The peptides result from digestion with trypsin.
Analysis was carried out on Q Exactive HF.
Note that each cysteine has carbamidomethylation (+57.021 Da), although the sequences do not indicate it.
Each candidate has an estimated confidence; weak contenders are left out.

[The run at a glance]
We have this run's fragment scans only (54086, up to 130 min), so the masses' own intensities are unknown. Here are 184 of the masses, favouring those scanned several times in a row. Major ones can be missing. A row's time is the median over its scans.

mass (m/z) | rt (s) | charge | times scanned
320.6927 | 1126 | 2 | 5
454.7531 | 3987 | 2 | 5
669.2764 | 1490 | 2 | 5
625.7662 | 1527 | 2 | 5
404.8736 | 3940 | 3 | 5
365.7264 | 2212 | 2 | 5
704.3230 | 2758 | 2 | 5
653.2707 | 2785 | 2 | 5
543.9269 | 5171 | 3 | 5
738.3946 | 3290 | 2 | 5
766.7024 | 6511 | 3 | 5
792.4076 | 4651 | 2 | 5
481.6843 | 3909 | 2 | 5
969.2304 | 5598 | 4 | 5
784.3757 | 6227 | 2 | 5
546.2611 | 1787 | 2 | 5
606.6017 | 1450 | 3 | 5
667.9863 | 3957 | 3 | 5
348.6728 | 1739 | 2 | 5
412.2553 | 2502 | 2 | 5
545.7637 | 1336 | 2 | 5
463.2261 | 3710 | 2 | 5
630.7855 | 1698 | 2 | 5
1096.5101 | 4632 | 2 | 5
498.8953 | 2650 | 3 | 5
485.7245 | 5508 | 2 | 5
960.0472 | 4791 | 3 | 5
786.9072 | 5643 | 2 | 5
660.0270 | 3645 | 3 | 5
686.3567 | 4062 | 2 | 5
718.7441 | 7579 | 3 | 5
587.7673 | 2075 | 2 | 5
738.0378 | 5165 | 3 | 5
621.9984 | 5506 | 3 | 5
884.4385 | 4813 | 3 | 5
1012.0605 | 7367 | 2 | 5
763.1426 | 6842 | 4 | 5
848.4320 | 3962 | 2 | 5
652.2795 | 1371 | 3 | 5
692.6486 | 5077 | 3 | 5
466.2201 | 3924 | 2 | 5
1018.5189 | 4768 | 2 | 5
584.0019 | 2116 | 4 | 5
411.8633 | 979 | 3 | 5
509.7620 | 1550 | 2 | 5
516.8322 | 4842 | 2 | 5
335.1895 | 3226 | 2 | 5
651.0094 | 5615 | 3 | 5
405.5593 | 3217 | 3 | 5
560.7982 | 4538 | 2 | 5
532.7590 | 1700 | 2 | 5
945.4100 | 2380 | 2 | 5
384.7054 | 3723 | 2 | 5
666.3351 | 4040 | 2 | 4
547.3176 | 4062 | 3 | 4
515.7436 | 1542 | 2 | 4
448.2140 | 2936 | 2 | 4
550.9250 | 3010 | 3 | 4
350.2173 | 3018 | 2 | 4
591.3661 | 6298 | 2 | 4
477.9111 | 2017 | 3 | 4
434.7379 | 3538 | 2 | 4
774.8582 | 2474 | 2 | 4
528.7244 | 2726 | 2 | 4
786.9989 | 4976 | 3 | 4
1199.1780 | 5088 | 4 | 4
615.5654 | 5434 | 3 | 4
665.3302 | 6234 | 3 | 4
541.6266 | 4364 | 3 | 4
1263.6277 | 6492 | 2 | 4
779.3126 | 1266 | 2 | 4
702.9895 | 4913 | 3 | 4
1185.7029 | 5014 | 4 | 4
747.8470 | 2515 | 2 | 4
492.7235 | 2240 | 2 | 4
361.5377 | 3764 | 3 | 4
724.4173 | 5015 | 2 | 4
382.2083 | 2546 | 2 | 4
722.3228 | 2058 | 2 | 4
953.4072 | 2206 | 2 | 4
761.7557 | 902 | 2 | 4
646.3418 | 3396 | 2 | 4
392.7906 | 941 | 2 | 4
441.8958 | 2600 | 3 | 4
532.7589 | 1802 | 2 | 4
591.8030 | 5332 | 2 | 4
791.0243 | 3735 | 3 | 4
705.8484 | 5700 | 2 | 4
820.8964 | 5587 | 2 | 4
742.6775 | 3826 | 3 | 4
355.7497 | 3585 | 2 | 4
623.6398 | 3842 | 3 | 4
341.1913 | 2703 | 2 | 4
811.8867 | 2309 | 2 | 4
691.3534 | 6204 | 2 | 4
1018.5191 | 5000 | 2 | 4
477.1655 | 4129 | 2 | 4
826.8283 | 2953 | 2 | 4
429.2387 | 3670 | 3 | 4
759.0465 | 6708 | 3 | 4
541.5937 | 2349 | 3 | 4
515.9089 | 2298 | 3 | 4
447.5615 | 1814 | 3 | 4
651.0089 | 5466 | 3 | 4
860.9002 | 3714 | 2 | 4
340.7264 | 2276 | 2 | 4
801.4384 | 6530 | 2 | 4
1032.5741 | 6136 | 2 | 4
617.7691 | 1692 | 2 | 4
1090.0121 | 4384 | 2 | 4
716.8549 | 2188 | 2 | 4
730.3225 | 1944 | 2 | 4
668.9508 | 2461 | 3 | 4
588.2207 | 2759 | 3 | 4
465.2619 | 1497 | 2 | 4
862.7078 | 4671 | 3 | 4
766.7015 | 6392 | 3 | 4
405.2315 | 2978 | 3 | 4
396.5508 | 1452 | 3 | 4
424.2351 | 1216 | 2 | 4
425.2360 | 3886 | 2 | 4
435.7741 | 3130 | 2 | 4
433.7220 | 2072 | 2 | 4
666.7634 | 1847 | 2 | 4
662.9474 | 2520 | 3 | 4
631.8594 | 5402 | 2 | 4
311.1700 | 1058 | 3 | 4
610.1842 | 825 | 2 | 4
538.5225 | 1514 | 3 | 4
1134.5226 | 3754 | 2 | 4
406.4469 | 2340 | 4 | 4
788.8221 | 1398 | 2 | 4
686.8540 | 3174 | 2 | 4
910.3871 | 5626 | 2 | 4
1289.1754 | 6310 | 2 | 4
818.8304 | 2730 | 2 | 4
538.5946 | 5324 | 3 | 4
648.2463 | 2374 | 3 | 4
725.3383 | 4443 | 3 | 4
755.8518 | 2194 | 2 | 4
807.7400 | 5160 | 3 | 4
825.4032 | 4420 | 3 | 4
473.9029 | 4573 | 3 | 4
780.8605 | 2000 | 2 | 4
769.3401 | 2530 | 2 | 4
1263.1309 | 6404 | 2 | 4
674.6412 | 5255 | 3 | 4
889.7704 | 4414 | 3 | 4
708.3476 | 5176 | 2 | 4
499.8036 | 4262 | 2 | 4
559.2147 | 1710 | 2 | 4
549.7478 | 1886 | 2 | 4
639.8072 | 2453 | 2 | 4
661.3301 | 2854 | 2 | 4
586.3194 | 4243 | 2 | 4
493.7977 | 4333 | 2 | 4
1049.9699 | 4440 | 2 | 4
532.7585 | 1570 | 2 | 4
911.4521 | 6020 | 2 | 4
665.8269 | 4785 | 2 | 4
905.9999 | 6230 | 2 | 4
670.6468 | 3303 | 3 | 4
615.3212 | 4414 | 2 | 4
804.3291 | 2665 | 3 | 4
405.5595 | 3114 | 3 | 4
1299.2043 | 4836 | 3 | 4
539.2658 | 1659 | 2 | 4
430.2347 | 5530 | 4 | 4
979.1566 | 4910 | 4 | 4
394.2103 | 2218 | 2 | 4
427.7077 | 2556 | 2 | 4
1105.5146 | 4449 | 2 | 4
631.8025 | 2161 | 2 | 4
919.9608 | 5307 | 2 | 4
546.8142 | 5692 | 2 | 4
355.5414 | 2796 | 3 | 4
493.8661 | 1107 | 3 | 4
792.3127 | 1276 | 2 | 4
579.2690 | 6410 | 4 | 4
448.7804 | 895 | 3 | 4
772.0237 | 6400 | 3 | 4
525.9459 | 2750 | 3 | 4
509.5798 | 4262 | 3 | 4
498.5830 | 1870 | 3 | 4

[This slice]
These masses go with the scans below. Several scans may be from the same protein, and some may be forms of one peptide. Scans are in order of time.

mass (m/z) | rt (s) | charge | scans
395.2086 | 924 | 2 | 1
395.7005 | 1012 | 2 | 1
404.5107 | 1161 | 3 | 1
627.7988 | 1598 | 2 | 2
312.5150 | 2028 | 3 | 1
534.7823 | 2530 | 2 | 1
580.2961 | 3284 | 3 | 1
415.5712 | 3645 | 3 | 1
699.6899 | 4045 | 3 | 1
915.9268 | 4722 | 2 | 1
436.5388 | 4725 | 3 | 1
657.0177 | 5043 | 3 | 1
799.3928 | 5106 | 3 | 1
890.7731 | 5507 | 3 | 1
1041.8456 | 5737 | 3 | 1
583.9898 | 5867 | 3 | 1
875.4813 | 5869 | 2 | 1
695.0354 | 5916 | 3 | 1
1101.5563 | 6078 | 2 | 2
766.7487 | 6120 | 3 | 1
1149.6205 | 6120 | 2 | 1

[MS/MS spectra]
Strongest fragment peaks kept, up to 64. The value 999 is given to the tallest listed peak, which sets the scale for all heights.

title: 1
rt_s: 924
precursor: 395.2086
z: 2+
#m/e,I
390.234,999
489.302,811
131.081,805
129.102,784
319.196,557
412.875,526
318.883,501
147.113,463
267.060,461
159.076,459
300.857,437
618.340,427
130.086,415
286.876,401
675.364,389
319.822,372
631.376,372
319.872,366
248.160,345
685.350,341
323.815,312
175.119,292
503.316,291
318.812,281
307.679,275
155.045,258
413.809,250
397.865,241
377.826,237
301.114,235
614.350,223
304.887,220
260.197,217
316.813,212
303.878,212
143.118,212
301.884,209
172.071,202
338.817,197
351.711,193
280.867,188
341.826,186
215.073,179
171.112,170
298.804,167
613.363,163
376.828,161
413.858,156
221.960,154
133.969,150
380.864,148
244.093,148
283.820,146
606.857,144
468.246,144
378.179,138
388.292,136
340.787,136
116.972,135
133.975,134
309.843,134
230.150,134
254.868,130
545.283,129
Identified fragments: y1-H2O (129.102), y1-NH3 (130.086), y1 (147.113), b2-NH3 (155.045), b2 (172.071), y2-H2O (230.150), y2 (248.160), b3 (301.114), y3 (319.196), y4 (390.234), y5 (489.302), y6 (618.340), y7 (675.364)
Assignment: NGEVAATK (high)

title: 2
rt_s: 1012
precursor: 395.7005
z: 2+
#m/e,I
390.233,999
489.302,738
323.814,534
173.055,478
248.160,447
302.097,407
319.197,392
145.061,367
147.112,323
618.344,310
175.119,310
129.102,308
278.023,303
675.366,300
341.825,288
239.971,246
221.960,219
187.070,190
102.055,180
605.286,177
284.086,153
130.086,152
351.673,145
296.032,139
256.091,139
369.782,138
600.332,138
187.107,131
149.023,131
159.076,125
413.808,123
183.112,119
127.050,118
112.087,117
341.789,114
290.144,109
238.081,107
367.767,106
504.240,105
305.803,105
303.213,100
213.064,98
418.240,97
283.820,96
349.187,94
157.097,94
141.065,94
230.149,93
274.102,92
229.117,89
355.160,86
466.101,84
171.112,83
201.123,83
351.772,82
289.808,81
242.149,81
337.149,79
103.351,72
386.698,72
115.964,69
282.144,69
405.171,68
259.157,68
Compared with scan 1, this peptide measures about 0.98 Da heavier. Recurring here: that scan's y1, y2, y3, y4, y5, y6 and y7. Moved by the same mass: scan 1's b2 to 173.055, b3 to 302.097.
Identified fragments: imm E (102.055), y1-H2O (129.102), y1-NH3 (130.086), a2 (145.061), y1 (147.112), internal GE-CO (159.076), internal VA (171.112), b2 (173.055), internal GE (187.070), y4-NH3²⁺ (187.107), internal EV-CO (201.123), internal EV (229.117), y2-H2O (230.149), internal VAA (242.149), y2 (248.160), a3 (274.102), b3-H2O (284.086), b3 (302.097), y3 (319.197), precursor-H2O²⁺ (386.698), y4 (390.233), y5 (489.302), y6-H2O (600.332), y6 (618.344), y7 (675.366)
Assignment: N[Deamidated]GEVAATK (high)

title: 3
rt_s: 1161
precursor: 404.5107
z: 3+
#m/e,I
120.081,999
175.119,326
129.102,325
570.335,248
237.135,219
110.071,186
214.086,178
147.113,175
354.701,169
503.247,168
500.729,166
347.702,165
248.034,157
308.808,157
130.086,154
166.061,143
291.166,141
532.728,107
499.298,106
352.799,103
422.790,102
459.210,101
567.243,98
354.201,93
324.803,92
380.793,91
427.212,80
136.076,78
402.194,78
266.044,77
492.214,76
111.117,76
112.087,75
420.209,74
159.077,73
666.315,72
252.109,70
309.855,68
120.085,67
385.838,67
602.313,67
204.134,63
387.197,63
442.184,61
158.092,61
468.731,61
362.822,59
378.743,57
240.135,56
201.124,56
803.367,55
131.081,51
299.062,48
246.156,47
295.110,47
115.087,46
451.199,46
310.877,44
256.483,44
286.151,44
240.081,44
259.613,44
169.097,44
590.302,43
Identified fragments: imm H (110.071), imm F (120.081), y1-H2O (129.102), y1-NH3 (130.086), y1 (147.113), y2 (204.134), y3 (291.166), b2 (295.110), y4 (420.209), y8-CH4SO²⁺ (427.212), y8²⁺ (459.210), y9-CH4SO²⁺ (500.729), y5-CH4SO (503.247), y9²⁺ (532.728), y5 (567.243), y6-CH4SO (602.313), y6 (666.315), y7 (803.367)
Assignment: FM[Oxidation]NHVM[Oxidation]ESGK (high)

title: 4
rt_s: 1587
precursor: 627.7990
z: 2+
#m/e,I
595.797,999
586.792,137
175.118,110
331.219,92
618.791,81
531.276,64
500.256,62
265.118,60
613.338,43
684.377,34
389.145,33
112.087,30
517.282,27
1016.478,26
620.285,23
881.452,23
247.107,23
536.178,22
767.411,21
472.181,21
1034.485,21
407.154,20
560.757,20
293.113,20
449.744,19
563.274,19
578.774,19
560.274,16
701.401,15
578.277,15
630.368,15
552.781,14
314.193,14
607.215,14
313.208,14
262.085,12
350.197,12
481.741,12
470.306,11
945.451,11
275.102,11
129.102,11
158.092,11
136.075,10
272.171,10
Identified fragments: imm R-NH3 (112.087), imm Y (136.075), y1-NH3 (158.092), y1 (175.118), a2 (265.118), b2-H2O (275.102), b2 (293.113), y2-H2O (313.208), y2-NH3 (314.193), y2 (331.219), b3-H2O (389.145), b3 (407.154), y8-CH4SO²⁺ (449.744), y8²⁺ (481.741), y4-NH3 (500.256), y4 (517.282), y9-CH4SO²⁺ (531.276), b4-H2O (536.178), y9²⁺ (563.274), precursor-CH4SO²⁺ (595.797), b5-H2O (607.215), y5-NH3 (613.338), precursor-H2O²⁺ (618.791), y5 (630.368), y6-NH3 (684.377), y6 (701.401), y8-NH3 (945.451), b9-CH4SO (1016.478)
Assignment: EYNM[Oxidation]ALGERR (high)

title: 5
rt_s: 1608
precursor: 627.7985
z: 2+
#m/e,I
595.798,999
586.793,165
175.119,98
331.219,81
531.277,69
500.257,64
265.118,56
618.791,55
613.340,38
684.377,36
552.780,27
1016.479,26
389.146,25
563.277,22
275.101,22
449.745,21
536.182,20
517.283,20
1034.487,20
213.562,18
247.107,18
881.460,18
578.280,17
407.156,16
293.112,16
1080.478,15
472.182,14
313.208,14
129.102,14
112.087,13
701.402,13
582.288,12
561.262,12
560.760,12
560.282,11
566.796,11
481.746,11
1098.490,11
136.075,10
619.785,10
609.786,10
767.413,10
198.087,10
Same precursor as scan 4 and at about the same time. Recurring here: that scan's b2, b3, y1, y2, y4, y6, y8²⁺ and y9²⁺.
Identified fragments: imm R-NH3 (112.087), imm Y (136.075), y1 (175.119), a2 (265.118), b2-H2O (275.101), b2 (293.112), y2-H2O (313.208), y2 (331.219), b3-H2O (389.146), b3 (407.156), y8-CH4SO²⁺ (449.745), y8²⁺ (481.746), y4-NH3 (500.257), y4 (517.283), y9-CH4SO²⁺ (531.277), b4-H2O (536.182), y9²⁺ (563.277), precursor-CH4SO²⁺ (595.798), y5-NH3 (613.340), precursor-H2O²⁺ (618.791), y6-NH3 (684.377), y6 (701.402), b9-CH4SO (1016.479), b9 (1080.478)
Assignment: EYNM[Oxidation]ALGERR (high)

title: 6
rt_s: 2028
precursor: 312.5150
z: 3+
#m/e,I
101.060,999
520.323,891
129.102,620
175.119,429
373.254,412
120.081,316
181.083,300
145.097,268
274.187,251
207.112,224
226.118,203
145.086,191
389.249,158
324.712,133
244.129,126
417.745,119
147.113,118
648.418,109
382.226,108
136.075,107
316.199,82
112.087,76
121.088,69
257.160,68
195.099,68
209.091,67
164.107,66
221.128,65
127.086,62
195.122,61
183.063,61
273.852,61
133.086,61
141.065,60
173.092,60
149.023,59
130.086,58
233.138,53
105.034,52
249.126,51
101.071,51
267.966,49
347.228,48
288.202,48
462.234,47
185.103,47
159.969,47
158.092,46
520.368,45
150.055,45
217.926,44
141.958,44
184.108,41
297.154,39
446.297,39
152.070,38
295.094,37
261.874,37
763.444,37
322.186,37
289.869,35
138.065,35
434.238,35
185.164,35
Identified fragments: imm R-NH3 (112.087), imm F (120.081), a2 (145.097), y1-NH3 (158.092), b2 (173.092), y1 (175.119), y2-NH3 (257.160), y2 (274.187), y5-NH3²⁺ (316.199), y5²⁺ (324.712), y3 (373.254), y6²⁺ (382.226), y7²⁺ (417.745), internal ADKF (462.234), y4 (520.323), y5 (648.418), y6 (763.444)
Assignment: TADKFVVR (high)

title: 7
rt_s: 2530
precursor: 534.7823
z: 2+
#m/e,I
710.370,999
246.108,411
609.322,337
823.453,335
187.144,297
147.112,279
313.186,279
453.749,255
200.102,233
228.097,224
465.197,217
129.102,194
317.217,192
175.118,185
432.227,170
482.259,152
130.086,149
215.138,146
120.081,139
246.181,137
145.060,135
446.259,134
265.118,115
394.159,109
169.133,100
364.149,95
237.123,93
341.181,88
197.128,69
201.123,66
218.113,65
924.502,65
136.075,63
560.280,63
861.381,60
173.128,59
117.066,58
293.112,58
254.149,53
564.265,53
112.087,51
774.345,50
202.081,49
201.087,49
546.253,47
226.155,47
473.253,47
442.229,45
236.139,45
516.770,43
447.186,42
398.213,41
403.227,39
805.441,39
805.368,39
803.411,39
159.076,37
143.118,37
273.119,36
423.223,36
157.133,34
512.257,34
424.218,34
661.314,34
Identified fragments: a2 (117.066), y1-H2O (129.102), y1-NH3 (130.086), imm Y (136.075), b2 (145.060), y1 (147.112), internal GT (159.076), internal TL-CO (187.144), internal TL-H2O (197.128), internal EA (201.087), internal TL (215.138), a3 (218.113), b3-H2O (228.097), internal TY-CO (237.123), b3 (246.108), y2 (246.181), internal TY (265.118), internal YE (293.112), y3 (317.217), b4-H2O (341.181), internal YEA (364.149), internal TYE (394.159), y7-H2O²⁺ (403.227), b5-H2O (442.229), y4 (446.259), y8-H2O²⁺ (453.749), internal TYEA (465.197), y9-H2O²⁺ (482.259), y5 (609.322), y6 (710.370), b8-H2O (805.368), y7-H2O (805.441), y7 (823.453), y8 (924.502)
Assignment: SGTLTYEAVK (high)

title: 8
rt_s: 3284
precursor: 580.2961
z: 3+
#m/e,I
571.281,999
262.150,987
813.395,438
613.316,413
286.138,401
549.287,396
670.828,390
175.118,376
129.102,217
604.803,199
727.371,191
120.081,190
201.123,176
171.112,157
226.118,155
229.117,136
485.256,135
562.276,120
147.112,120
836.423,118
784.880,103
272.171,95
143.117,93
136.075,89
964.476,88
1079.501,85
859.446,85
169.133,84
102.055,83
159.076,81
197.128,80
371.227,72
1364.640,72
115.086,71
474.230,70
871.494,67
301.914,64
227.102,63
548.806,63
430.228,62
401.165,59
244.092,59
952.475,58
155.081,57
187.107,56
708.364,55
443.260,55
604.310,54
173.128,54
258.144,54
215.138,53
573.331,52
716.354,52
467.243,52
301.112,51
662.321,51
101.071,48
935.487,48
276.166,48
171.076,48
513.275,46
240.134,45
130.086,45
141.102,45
Identified fragments: imm Q (101.071), imm E (102.055), a2 (143.117), b2 (171.112), y1 (175.118), internal DL-CO (201.123), internal GAP (226.118), internal PE (227.102), internal DL (229.117), internal DQ (244.092), a3 (258.144), y2 (262.150), b3 (286.138), internal DQG (301.112), internal GDLD (401.165), y4 (474.230), y8²⁺ (485.256), y10²⁺ (549.287), y11-H2O²⁺ (604.310), y11-NH3²⁺ (604.803), y11²⁺ (613.316), y12-NH3²⁺ (662.321), y12²⁺ (670.828), internal PELRPD (708.364), y13²⁺ (727.371), y14²⁺ (784.880), y15²⁺ (813.395), y8-NH3 (952.475)
Assignment: IGDLDQGAPELRPDSR (high)

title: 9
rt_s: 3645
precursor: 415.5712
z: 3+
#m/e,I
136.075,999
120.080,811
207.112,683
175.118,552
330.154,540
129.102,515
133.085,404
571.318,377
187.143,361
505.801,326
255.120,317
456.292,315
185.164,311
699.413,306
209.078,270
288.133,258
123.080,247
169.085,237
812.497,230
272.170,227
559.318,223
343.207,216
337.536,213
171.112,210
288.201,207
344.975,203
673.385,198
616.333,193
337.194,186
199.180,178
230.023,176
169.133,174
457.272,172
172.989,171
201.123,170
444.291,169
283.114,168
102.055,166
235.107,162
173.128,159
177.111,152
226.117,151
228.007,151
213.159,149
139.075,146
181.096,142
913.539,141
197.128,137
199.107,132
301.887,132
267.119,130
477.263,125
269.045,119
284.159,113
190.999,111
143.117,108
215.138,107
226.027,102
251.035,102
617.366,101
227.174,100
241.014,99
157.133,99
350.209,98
Identified fragments: imm Y (136.075), y1 (175.118), a2 (207.112), b2 (235.107), y2 (272.170), y9³⁺ (337.536), y3 (343.207), y6²⁺ (350.209), y4 (456.292), y8²⁺ (457.272), y9²⁺ (505.801), y5 (571.318), y6 (699.413), y7 (812.497), y8 (913.539)
Assignment: YAPTLKDLAPR (high)

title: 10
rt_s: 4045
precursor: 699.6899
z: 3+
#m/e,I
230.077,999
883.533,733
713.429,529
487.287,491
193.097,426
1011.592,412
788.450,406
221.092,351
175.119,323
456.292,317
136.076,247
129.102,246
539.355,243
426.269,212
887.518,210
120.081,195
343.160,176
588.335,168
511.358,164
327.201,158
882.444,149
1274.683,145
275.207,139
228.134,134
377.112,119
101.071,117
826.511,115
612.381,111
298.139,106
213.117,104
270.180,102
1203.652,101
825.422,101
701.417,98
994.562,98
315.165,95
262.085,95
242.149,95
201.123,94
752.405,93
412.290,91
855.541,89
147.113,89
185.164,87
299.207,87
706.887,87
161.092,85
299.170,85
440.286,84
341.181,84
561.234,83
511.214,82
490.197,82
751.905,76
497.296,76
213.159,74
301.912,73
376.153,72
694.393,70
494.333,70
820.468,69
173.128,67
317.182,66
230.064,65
Identified fragments: imm Q (101.071), y1-H2O (129.102), imm Y (136.076), y1 (147.113), a2 (193.097), b2 (221.092), y2 (275.207), internal QVS (315.165), internal PDK (341.181), internal M[Oxidation]DI (376.153), internal NM[Oxidation]D (377.112), y4 (487.287), internal INM[Oxidation]D (490.197), y5 (588.335), y13²⁺ (694.393), y6 (701.417), y14²⁺ (751.905), y14²⁺ 13C (752.405), y7 (788.450), y15²⁺ (825.422), y16²⁺ (882.444), y8 (887.518), y11 (1203.652), y12 (1274.683)
Assignment: GYINM[Oxidation]DIASTQVSITPDKK (high)

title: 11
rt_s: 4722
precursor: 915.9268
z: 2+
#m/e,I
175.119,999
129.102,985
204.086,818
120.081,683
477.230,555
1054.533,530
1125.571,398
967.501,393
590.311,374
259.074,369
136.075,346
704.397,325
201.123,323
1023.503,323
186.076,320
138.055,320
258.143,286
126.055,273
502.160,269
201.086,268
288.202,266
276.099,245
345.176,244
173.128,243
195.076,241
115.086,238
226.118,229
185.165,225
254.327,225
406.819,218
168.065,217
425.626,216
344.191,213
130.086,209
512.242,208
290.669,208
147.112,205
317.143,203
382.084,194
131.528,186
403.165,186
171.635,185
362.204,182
Identified fragments: y1-H2O (129.102), y1-NH3 (130.086), imm Y (136.075), y1 (147.112), b2-NH3 (259.074), b2 (276.099), y3-H2O (344.191), y3-NH3 (345.176), y3 (362.204), y4 (477.230), b5-NH3 (502.160), y5 (590.311), y8 (967.501), y9 (1054.533), y10 (1125.571)
Assignment: QM[Oxidation]EGGWASTYLIDQSK isolated at M+1 (high)

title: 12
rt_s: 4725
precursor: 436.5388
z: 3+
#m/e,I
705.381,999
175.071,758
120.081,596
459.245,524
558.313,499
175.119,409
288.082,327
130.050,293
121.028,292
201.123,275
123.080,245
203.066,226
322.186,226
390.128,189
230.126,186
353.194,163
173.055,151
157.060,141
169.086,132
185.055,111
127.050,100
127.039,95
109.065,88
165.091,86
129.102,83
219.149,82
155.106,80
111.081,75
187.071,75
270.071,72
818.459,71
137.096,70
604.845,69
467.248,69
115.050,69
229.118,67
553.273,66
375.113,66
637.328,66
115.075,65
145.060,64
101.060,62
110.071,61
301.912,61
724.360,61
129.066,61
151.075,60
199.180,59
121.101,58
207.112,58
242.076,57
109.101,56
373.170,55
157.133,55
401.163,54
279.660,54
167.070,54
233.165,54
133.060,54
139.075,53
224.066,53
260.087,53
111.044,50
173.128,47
Identified fragments: imm H (110.071), imm F (120.081), internal SG-H2O (127.050), internal SG (145.060), internal GD (173.055), a2 (175.071), y1 (175.119), b2-H2O (185.055), internal DI-CO (201.123), b2 (203.066), internal DI (229.118), y3²⁺ (230.126), b3-H2O (242.076), b3 (260.087), y4²⁺ (279.660), internal GDD (288.082), y2 (322.186), y5²⁺ (353.194), b4 (375.113), internal GDDI (401.163), y3 (459.245), y7²⁺ (467.248), y9²⁺ (553.273), y4 (558.313), y5 (705.381), y6 (818.459)
Assignment: DSGDDIFVHFR (high)

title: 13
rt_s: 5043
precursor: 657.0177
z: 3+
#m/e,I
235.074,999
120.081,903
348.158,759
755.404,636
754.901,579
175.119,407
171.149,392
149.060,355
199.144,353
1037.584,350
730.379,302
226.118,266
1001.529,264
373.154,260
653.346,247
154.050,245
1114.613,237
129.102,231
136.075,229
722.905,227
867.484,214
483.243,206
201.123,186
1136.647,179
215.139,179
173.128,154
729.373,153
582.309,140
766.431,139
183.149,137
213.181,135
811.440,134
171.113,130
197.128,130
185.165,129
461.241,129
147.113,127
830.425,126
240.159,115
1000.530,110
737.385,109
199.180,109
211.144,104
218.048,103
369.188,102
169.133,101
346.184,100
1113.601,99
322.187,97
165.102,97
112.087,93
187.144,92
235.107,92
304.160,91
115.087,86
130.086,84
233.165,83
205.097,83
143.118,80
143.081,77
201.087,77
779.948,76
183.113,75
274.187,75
Identified fragments: imm R-NH3 (112.087), y1 (175.119), b2 (235.074), y3 (346.184), b3 (348.158), internal PQM[Oxidation] (373.154), b4 (461.241), y4 (483.243), y5 (582.309), y6 (653.346), y14-CH4SO²⁺ (722.905), y14²⁺ (754.901), y14²⁺ 13C (755.404), y7 (766.431), y15²⁺ (811.440), y8 (867.484), y10 (1037.584), y11 (1136.647)
Assignment: SM[Oxidation]ILPQM[Oxidation]VGLTIAVHNGR (high)

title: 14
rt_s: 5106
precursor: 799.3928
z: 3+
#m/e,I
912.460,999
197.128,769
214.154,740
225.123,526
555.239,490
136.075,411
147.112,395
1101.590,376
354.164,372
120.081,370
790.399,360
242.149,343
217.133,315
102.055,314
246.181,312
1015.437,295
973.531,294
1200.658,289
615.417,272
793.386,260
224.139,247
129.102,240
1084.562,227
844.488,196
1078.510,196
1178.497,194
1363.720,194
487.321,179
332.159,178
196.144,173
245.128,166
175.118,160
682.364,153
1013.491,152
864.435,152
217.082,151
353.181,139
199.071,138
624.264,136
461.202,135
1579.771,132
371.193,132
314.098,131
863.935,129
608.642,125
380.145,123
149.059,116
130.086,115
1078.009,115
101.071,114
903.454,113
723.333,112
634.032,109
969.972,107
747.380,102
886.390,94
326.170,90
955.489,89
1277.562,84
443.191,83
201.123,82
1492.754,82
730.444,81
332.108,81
Identified fragments: no assignments
Assignment: unknown

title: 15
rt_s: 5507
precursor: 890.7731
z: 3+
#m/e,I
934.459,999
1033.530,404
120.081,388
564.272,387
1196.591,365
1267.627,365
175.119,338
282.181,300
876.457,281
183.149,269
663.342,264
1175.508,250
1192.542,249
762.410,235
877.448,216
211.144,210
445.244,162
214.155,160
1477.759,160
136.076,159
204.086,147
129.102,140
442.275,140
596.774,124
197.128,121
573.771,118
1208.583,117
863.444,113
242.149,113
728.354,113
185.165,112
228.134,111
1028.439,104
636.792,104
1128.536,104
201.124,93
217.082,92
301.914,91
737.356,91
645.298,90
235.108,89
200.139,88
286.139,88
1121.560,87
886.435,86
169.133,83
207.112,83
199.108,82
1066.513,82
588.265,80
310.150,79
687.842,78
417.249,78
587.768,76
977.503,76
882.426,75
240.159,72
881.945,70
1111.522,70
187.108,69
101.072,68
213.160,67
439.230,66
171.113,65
Identified fragments: a1 (101.072), imm F (120.081), imm Y (136.076), y1 (175.119), internal PI-CO (183.149), internal AY-CO (207.112), internal PI (211.144), a2 (214.155), internal AY (235.108), b2 (242.149), internal PIA (282.181), internal PIAY (445.244), y6 (564.272), b10-H2O²⁺ (587.768), b10-NH3²⁺ (588.265), b10²⁺ (596.774), b11-NH3²⁺ (636.792), b11²⁺ (645.298), y7 (663.342), b13-H2O²⁺ (728.354), b13²⁺ (737.356), y8 (762.410), y10 (934.459), b9-NH3 (1028.439), y11 (1033.530), b10-CH4SO (1128.536), b10-NH3 (1175.508), b10 (1192.542), y12 (1196.591), y13 (1267.627), y15 (1477.759)
Assignment: QIEEM[Oxidation]RGQGFPIAYVGDVVGTGSSR isolated at M+1 (high)

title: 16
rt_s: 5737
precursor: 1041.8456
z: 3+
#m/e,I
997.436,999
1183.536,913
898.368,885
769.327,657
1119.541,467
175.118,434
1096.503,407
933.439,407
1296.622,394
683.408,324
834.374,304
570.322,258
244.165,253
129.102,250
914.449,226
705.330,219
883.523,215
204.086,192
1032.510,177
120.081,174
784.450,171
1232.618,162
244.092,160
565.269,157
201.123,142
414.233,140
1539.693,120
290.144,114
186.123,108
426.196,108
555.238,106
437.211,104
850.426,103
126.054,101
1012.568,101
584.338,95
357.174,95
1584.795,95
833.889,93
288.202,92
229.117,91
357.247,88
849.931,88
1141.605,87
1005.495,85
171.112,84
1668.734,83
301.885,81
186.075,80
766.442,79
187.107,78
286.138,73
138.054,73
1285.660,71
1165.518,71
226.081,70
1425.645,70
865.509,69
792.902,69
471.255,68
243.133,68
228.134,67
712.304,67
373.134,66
Identified fragments: imm F (120.081), a2 (129.102), y1 (175.118), internal EGV (286.138), y2 (290.144), b4 (414.233), y3 (437.211), b5 (471.255), y4 (565.269), b6 (570.322), b7 (683.408), y12²⁺ (705.330), b8-H2O (766.442), b8 (784.450), b9-H2O (865.509), b9 (883.523), b10 (1012.568), b11 (1141.605)
Assignment: VGKEGVITVEEGTGLEN[Deamidated]ELSVVEGMQFDR isolated at M+1 (fairly high)

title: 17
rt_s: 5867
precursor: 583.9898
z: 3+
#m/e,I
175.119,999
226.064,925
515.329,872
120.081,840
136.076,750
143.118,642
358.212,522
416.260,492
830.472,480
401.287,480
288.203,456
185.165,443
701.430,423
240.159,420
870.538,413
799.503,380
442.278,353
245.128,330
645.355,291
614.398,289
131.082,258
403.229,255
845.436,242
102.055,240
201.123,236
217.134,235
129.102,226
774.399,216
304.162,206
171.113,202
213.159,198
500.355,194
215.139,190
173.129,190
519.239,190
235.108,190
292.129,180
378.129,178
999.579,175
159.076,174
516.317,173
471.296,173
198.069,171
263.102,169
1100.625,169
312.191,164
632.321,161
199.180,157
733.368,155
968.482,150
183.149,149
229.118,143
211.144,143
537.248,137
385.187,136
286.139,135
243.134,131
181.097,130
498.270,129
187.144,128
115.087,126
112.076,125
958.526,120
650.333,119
Identified fragments: imm E (102.055), imm F (120.081), a2 (131.082), imm Y (136.076), b2 (159.076), y1 (175.119), y2 (288.203), internal PFL (358.212), b4-H2O (385.187), y3 (401.287), internal PFLI (471.296), b5-H2O (498.270), y4 (500.355), y5 (614.398), y6 (701.430), y7 (830.472), y8 (958.526)
Assignment: SAPFLIYQESNVIIR (high)

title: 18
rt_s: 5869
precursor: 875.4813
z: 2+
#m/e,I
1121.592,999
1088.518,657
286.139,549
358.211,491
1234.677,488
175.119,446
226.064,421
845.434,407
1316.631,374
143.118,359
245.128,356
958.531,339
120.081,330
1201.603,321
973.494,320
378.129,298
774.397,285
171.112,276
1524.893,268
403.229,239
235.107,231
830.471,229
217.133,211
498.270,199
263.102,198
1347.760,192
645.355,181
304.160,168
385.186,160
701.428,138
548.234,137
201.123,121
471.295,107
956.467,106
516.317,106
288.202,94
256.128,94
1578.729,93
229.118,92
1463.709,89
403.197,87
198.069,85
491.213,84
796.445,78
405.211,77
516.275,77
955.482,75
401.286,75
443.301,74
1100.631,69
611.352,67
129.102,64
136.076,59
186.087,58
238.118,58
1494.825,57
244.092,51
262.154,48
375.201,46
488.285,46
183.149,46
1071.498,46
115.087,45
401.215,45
Same neutral mass as scan 17, at another charge and at about the same time. Shared peaks include scan 17's y1, y2, y3, y6, y7 and y8.
Identified fragments: imm F (120.081), imm Y (136.076), y1 (175.119), b3-H2O (238.118), b3 (256.128), y2 (288.202), internal PFL (358.211), a4 (375.201), b4-H2O (385.186), y3 (401.286), b4 (403.197), internal IYQ (405.211), internal PFLI (471.295), b5-H2O (498.270), b6-H2O (611.352), y6 (701.428), y13²⁺ (796.445), y7 (830.471), y8 (958.531), y9 (1121.592), y10 (1234.677), y11 (1347.760), y12 (1494.825)
Assignment: SAPFLIYQESNVIIR (high)

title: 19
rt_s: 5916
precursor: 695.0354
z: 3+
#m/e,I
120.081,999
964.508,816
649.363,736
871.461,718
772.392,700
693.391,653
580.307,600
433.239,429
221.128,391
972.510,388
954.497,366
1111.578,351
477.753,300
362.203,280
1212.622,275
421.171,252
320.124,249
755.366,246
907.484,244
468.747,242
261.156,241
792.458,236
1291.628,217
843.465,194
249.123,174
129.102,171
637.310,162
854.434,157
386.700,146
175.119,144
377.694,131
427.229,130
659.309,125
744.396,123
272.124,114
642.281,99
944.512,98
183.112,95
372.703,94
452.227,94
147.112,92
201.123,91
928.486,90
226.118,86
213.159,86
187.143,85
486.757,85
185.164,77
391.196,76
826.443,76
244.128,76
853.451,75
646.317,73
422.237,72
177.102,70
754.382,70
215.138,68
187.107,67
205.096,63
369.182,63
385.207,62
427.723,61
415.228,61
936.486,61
Identified fragments: imm F (120.081), y1-H2O (129.102), y1 (147.112), internal FG-CO (177.102), internal VT-H2O (183.112), internal LV-CO (185.164), internal TL-CO (187.143), internal VT (201.123), internal FG (205.096), internal LV (213.159), internal TL (215.138), internal TF-CO (221.128), y2-NH3 (244.128), internal TF (249.123), y2 (261.156), internal GDV (272.124), internal FGD (320.124), y3 (362.203), b7-H2O²⁺ (377.694), internal GDVL (385.207), b7²⁺ (386.700), y4-H2O (415.228), internal TFGD (421.171), b8-H2O²⁺ (427.229), b8-NH3²⁺ (427.723), y4 (433.239), b9-H2O²⁺ (477.753), b9²⁺ (486.757), y5 (580.307), b12-H2O²⁺ (637.310), b6-NH3 (642.281), b12²⁺ (646.317), b6 (659.309), y6 (693.391), a7 (744.396), b7-H2O (754.382), b7-NH3 (755.366), b7 (772.392), y7 (792.458), a8 (843.465), b8-H2O (853.451), b8-NH3 (854.434), b8 (871.461), y8 (907.484), a9 (944.512), b9-H2O (954.497), y9 (964.508), b9 (972.510), y10 (1111.578), y11 (1212.622), b12 (1291.628)
Assignment: QTDRGTLVTFGDVLFATNK (high)

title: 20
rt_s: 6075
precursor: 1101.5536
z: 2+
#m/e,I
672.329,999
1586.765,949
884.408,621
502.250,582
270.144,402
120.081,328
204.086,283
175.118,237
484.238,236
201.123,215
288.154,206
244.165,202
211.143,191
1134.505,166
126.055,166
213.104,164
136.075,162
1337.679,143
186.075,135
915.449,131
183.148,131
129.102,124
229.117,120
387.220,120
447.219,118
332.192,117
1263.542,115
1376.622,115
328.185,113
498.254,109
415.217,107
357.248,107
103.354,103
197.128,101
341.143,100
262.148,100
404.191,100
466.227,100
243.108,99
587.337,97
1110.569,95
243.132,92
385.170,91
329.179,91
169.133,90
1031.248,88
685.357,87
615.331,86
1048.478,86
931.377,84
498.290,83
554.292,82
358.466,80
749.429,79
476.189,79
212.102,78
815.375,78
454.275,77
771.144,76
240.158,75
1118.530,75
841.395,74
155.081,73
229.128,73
Identified fragments: y1-H2O (129.102), imm Y (136.075), internal IP-CO (183.148), internal SI (201.123), internal IP (211.143), internal DI (229.117), internal LE (243.132), b3-H2O (270.144), b3 (288.154), internal IVD (328.185), y3 (332.192), internal DPQ (341.143), b4 (387.220), internal SIVD (415.217), y4 (447.219), b5-H2O (484.238), b5 (502.250), a6 (587.337), b6 (615.331), y6 (672.329), y8 (884.408), y10 (1134.505), y11 (1263.542), y12 (1376.622), y14 (1586.765)
Assignment: SSIVDIPLLESYPDPQDQGK isolated at M+1 (high)

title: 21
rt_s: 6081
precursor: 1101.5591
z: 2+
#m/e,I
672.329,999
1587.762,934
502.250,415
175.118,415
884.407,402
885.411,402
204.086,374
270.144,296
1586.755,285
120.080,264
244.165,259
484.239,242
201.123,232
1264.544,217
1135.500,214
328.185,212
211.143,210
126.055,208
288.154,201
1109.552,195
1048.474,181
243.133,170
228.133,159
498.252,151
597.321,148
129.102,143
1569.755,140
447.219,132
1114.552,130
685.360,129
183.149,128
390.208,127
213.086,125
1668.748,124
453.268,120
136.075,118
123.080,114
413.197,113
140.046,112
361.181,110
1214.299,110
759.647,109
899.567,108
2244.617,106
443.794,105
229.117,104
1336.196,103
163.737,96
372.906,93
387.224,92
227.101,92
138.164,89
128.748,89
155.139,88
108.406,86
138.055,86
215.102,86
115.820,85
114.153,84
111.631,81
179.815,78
Identified fragments: y1-H2O (129.102), imm Y (136.075), b3-H2O (270.144), b3 (288.154), internal IVD (328.185), b4 (387.224), y4 (447.219), internal PLLE (453.268), b5-H2O (484.239), b5 (502.250), b6-H2O (597.321), y6 (672.329), y8 (884.407), y8 13C (885.411), y14 (1586.755), y14 13C (1587.762)
Assignment: SSIVDIPLLESYPDPQDQGK isolated at M+1 (fairly high)

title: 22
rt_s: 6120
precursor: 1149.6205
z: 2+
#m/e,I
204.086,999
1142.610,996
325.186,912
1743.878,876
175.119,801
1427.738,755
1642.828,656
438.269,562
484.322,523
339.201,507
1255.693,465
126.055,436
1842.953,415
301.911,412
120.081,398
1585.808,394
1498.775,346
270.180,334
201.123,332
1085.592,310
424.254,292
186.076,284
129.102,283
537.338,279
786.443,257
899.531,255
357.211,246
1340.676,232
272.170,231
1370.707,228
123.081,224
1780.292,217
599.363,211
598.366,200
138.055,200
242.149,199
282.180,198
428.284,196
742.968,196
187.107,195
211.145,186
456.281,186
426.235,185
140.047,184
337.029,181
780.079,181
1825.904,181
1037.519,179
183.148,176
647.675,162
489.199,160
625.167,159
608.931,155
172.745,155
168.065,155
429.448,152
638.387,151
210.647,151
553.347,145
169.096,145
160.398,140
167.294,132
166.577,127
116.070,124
Identified fragments: a2 (129.102), internal SV-H2O (169.096), y1 (175.119), internal PI-CO (183.148), internal SV (187.107), internal LS (201.123), internal PI (211.145), b3 (270.180), internal NPI (325.186), b4-H2O (339.201), b4 (357.211), internal NPIV (424.254), a5 (428.284), b5-H2O (438.269), b5 (456.281), y4 (484.322), b6-H2O (537.338), y5 (598.366), b7-H2O (638.387), y7 (786.443), y8 (899.531), y10 (1085.592), y11 (1142.610), y12 (1255.693), y13 (1370.707), y14 (1427.738), y15 (1498.775), y16 (1585.808), y17 (1642.828), y18 (1743.878), y19-NH3 (1825.904), y19 (1842.953)
Assignment: GVLSVVTGSAGDIGGELTSNPIVR (high)

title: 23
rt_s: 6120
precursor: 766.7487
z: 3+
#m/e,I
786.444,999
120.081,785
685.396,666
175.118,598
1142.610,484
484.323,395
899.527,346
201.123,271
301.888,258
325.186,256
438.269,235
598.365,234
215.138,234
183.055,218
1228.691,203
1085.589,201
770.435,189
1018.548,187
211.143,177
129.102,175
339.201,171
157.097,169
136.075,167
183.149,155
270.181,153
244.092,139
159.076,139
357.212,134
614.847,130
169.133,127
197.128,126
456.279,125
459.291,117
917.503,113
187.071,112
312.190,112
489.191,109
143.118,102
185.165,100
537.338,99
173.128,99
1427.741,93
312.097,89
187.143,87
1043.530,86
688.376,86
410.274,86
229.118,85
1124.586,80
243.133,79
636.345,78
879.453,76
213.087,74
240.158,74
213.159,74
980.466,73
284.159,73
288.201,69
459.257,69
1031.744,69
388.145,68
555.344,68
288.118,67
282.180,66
Same neutral mass as scan 22, at another charge and at about the same time. Shared peaks include that scan's y1, y4, y5, y7, y8, y10, y11 and y14.
Identified fragments: a2 (129.102), b2 (157.097), internal TG (159.076), internal LS-CO (173.128), y1 (175.118), internal PI-CO (183.149), internal VL-CO (185.165), internal GE (187.071), internal LT-CO (187.143), internal LT-H2O (197.128), internal LS (201.123), internal PI (211.143), internal VL (213.159), internal LT (215.138), internal DI (229.118), internal EL (243.133), internal AGD (244.092), b3 (270.181), internal NPI (325.186), b4-H2O (339.201), b4 (357.212), b5-H2O (438.269), b5 (456.279), y4 (484.323), b6-H2O (537.338), b6 (555.344), y5 (598.365), y6 (685.396), y7 (786.444), y8 (899.527), b12 (1043.530), y10 (1085.589), y11 (1142.610), y14 (1427.741)
Assignment: GVLSVVTGSAGDIGGELTSNPIVR (high)

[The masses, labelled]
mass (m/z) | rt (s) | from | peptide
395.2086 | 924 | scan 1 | NGEVAATK
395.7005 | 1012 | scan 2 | N[Deamidated]GEVAATK
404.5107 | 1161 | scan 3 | FM[Oxidation]NHVM[Oxidation]ESGK
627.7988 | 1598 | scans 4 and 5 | EYNM[Oxidation]ALGERR
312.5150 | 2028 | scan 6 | TADKFVVR
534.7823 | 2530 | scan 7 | SGTLTYEAVK
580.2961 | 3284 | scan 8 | IGDLDQGAPELRPDSR
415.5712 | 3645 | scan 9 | YAPTLKDLAPR
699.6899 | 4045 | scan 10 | GYINM[Oxidation]DIASTQVSITPDKK
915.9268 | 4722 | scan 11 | QM[Oxidation]EGGWASTYLIDQSK isolated at M+1
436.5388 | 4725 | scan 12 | DSGDDIFVHFR
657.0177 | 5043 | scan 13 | SM[Oxidation]ILPQM[Oxidation]VGLTIAVHNGR
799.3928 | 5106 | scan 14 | no label
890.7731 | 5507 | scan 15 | QIEEM[Oxidation]RGQGFPIAYVGDVVGTGSSR isolated at M+1
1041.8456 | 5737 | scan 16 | VGKEGVITVEEGTGLEN[Deamidated]ELSVVEGMQFDR isolated at M+1
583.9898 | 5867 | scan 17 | SAPFLIYQESNVIIR
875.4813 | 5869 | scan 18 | SAPFLIYQESNVIIR
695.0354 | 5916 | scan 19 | QTDRGTLVTFGDVLFATNK
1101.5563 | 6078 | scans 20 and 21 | SSIVDIPLLESYPDPQDQGK isolated at M+1
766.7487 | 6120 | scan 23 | GVLSVVTGSAGDIGGELTSNPIVR
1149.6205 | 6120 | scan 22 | GVLSVVTGSAGDIGGELTSNPIVR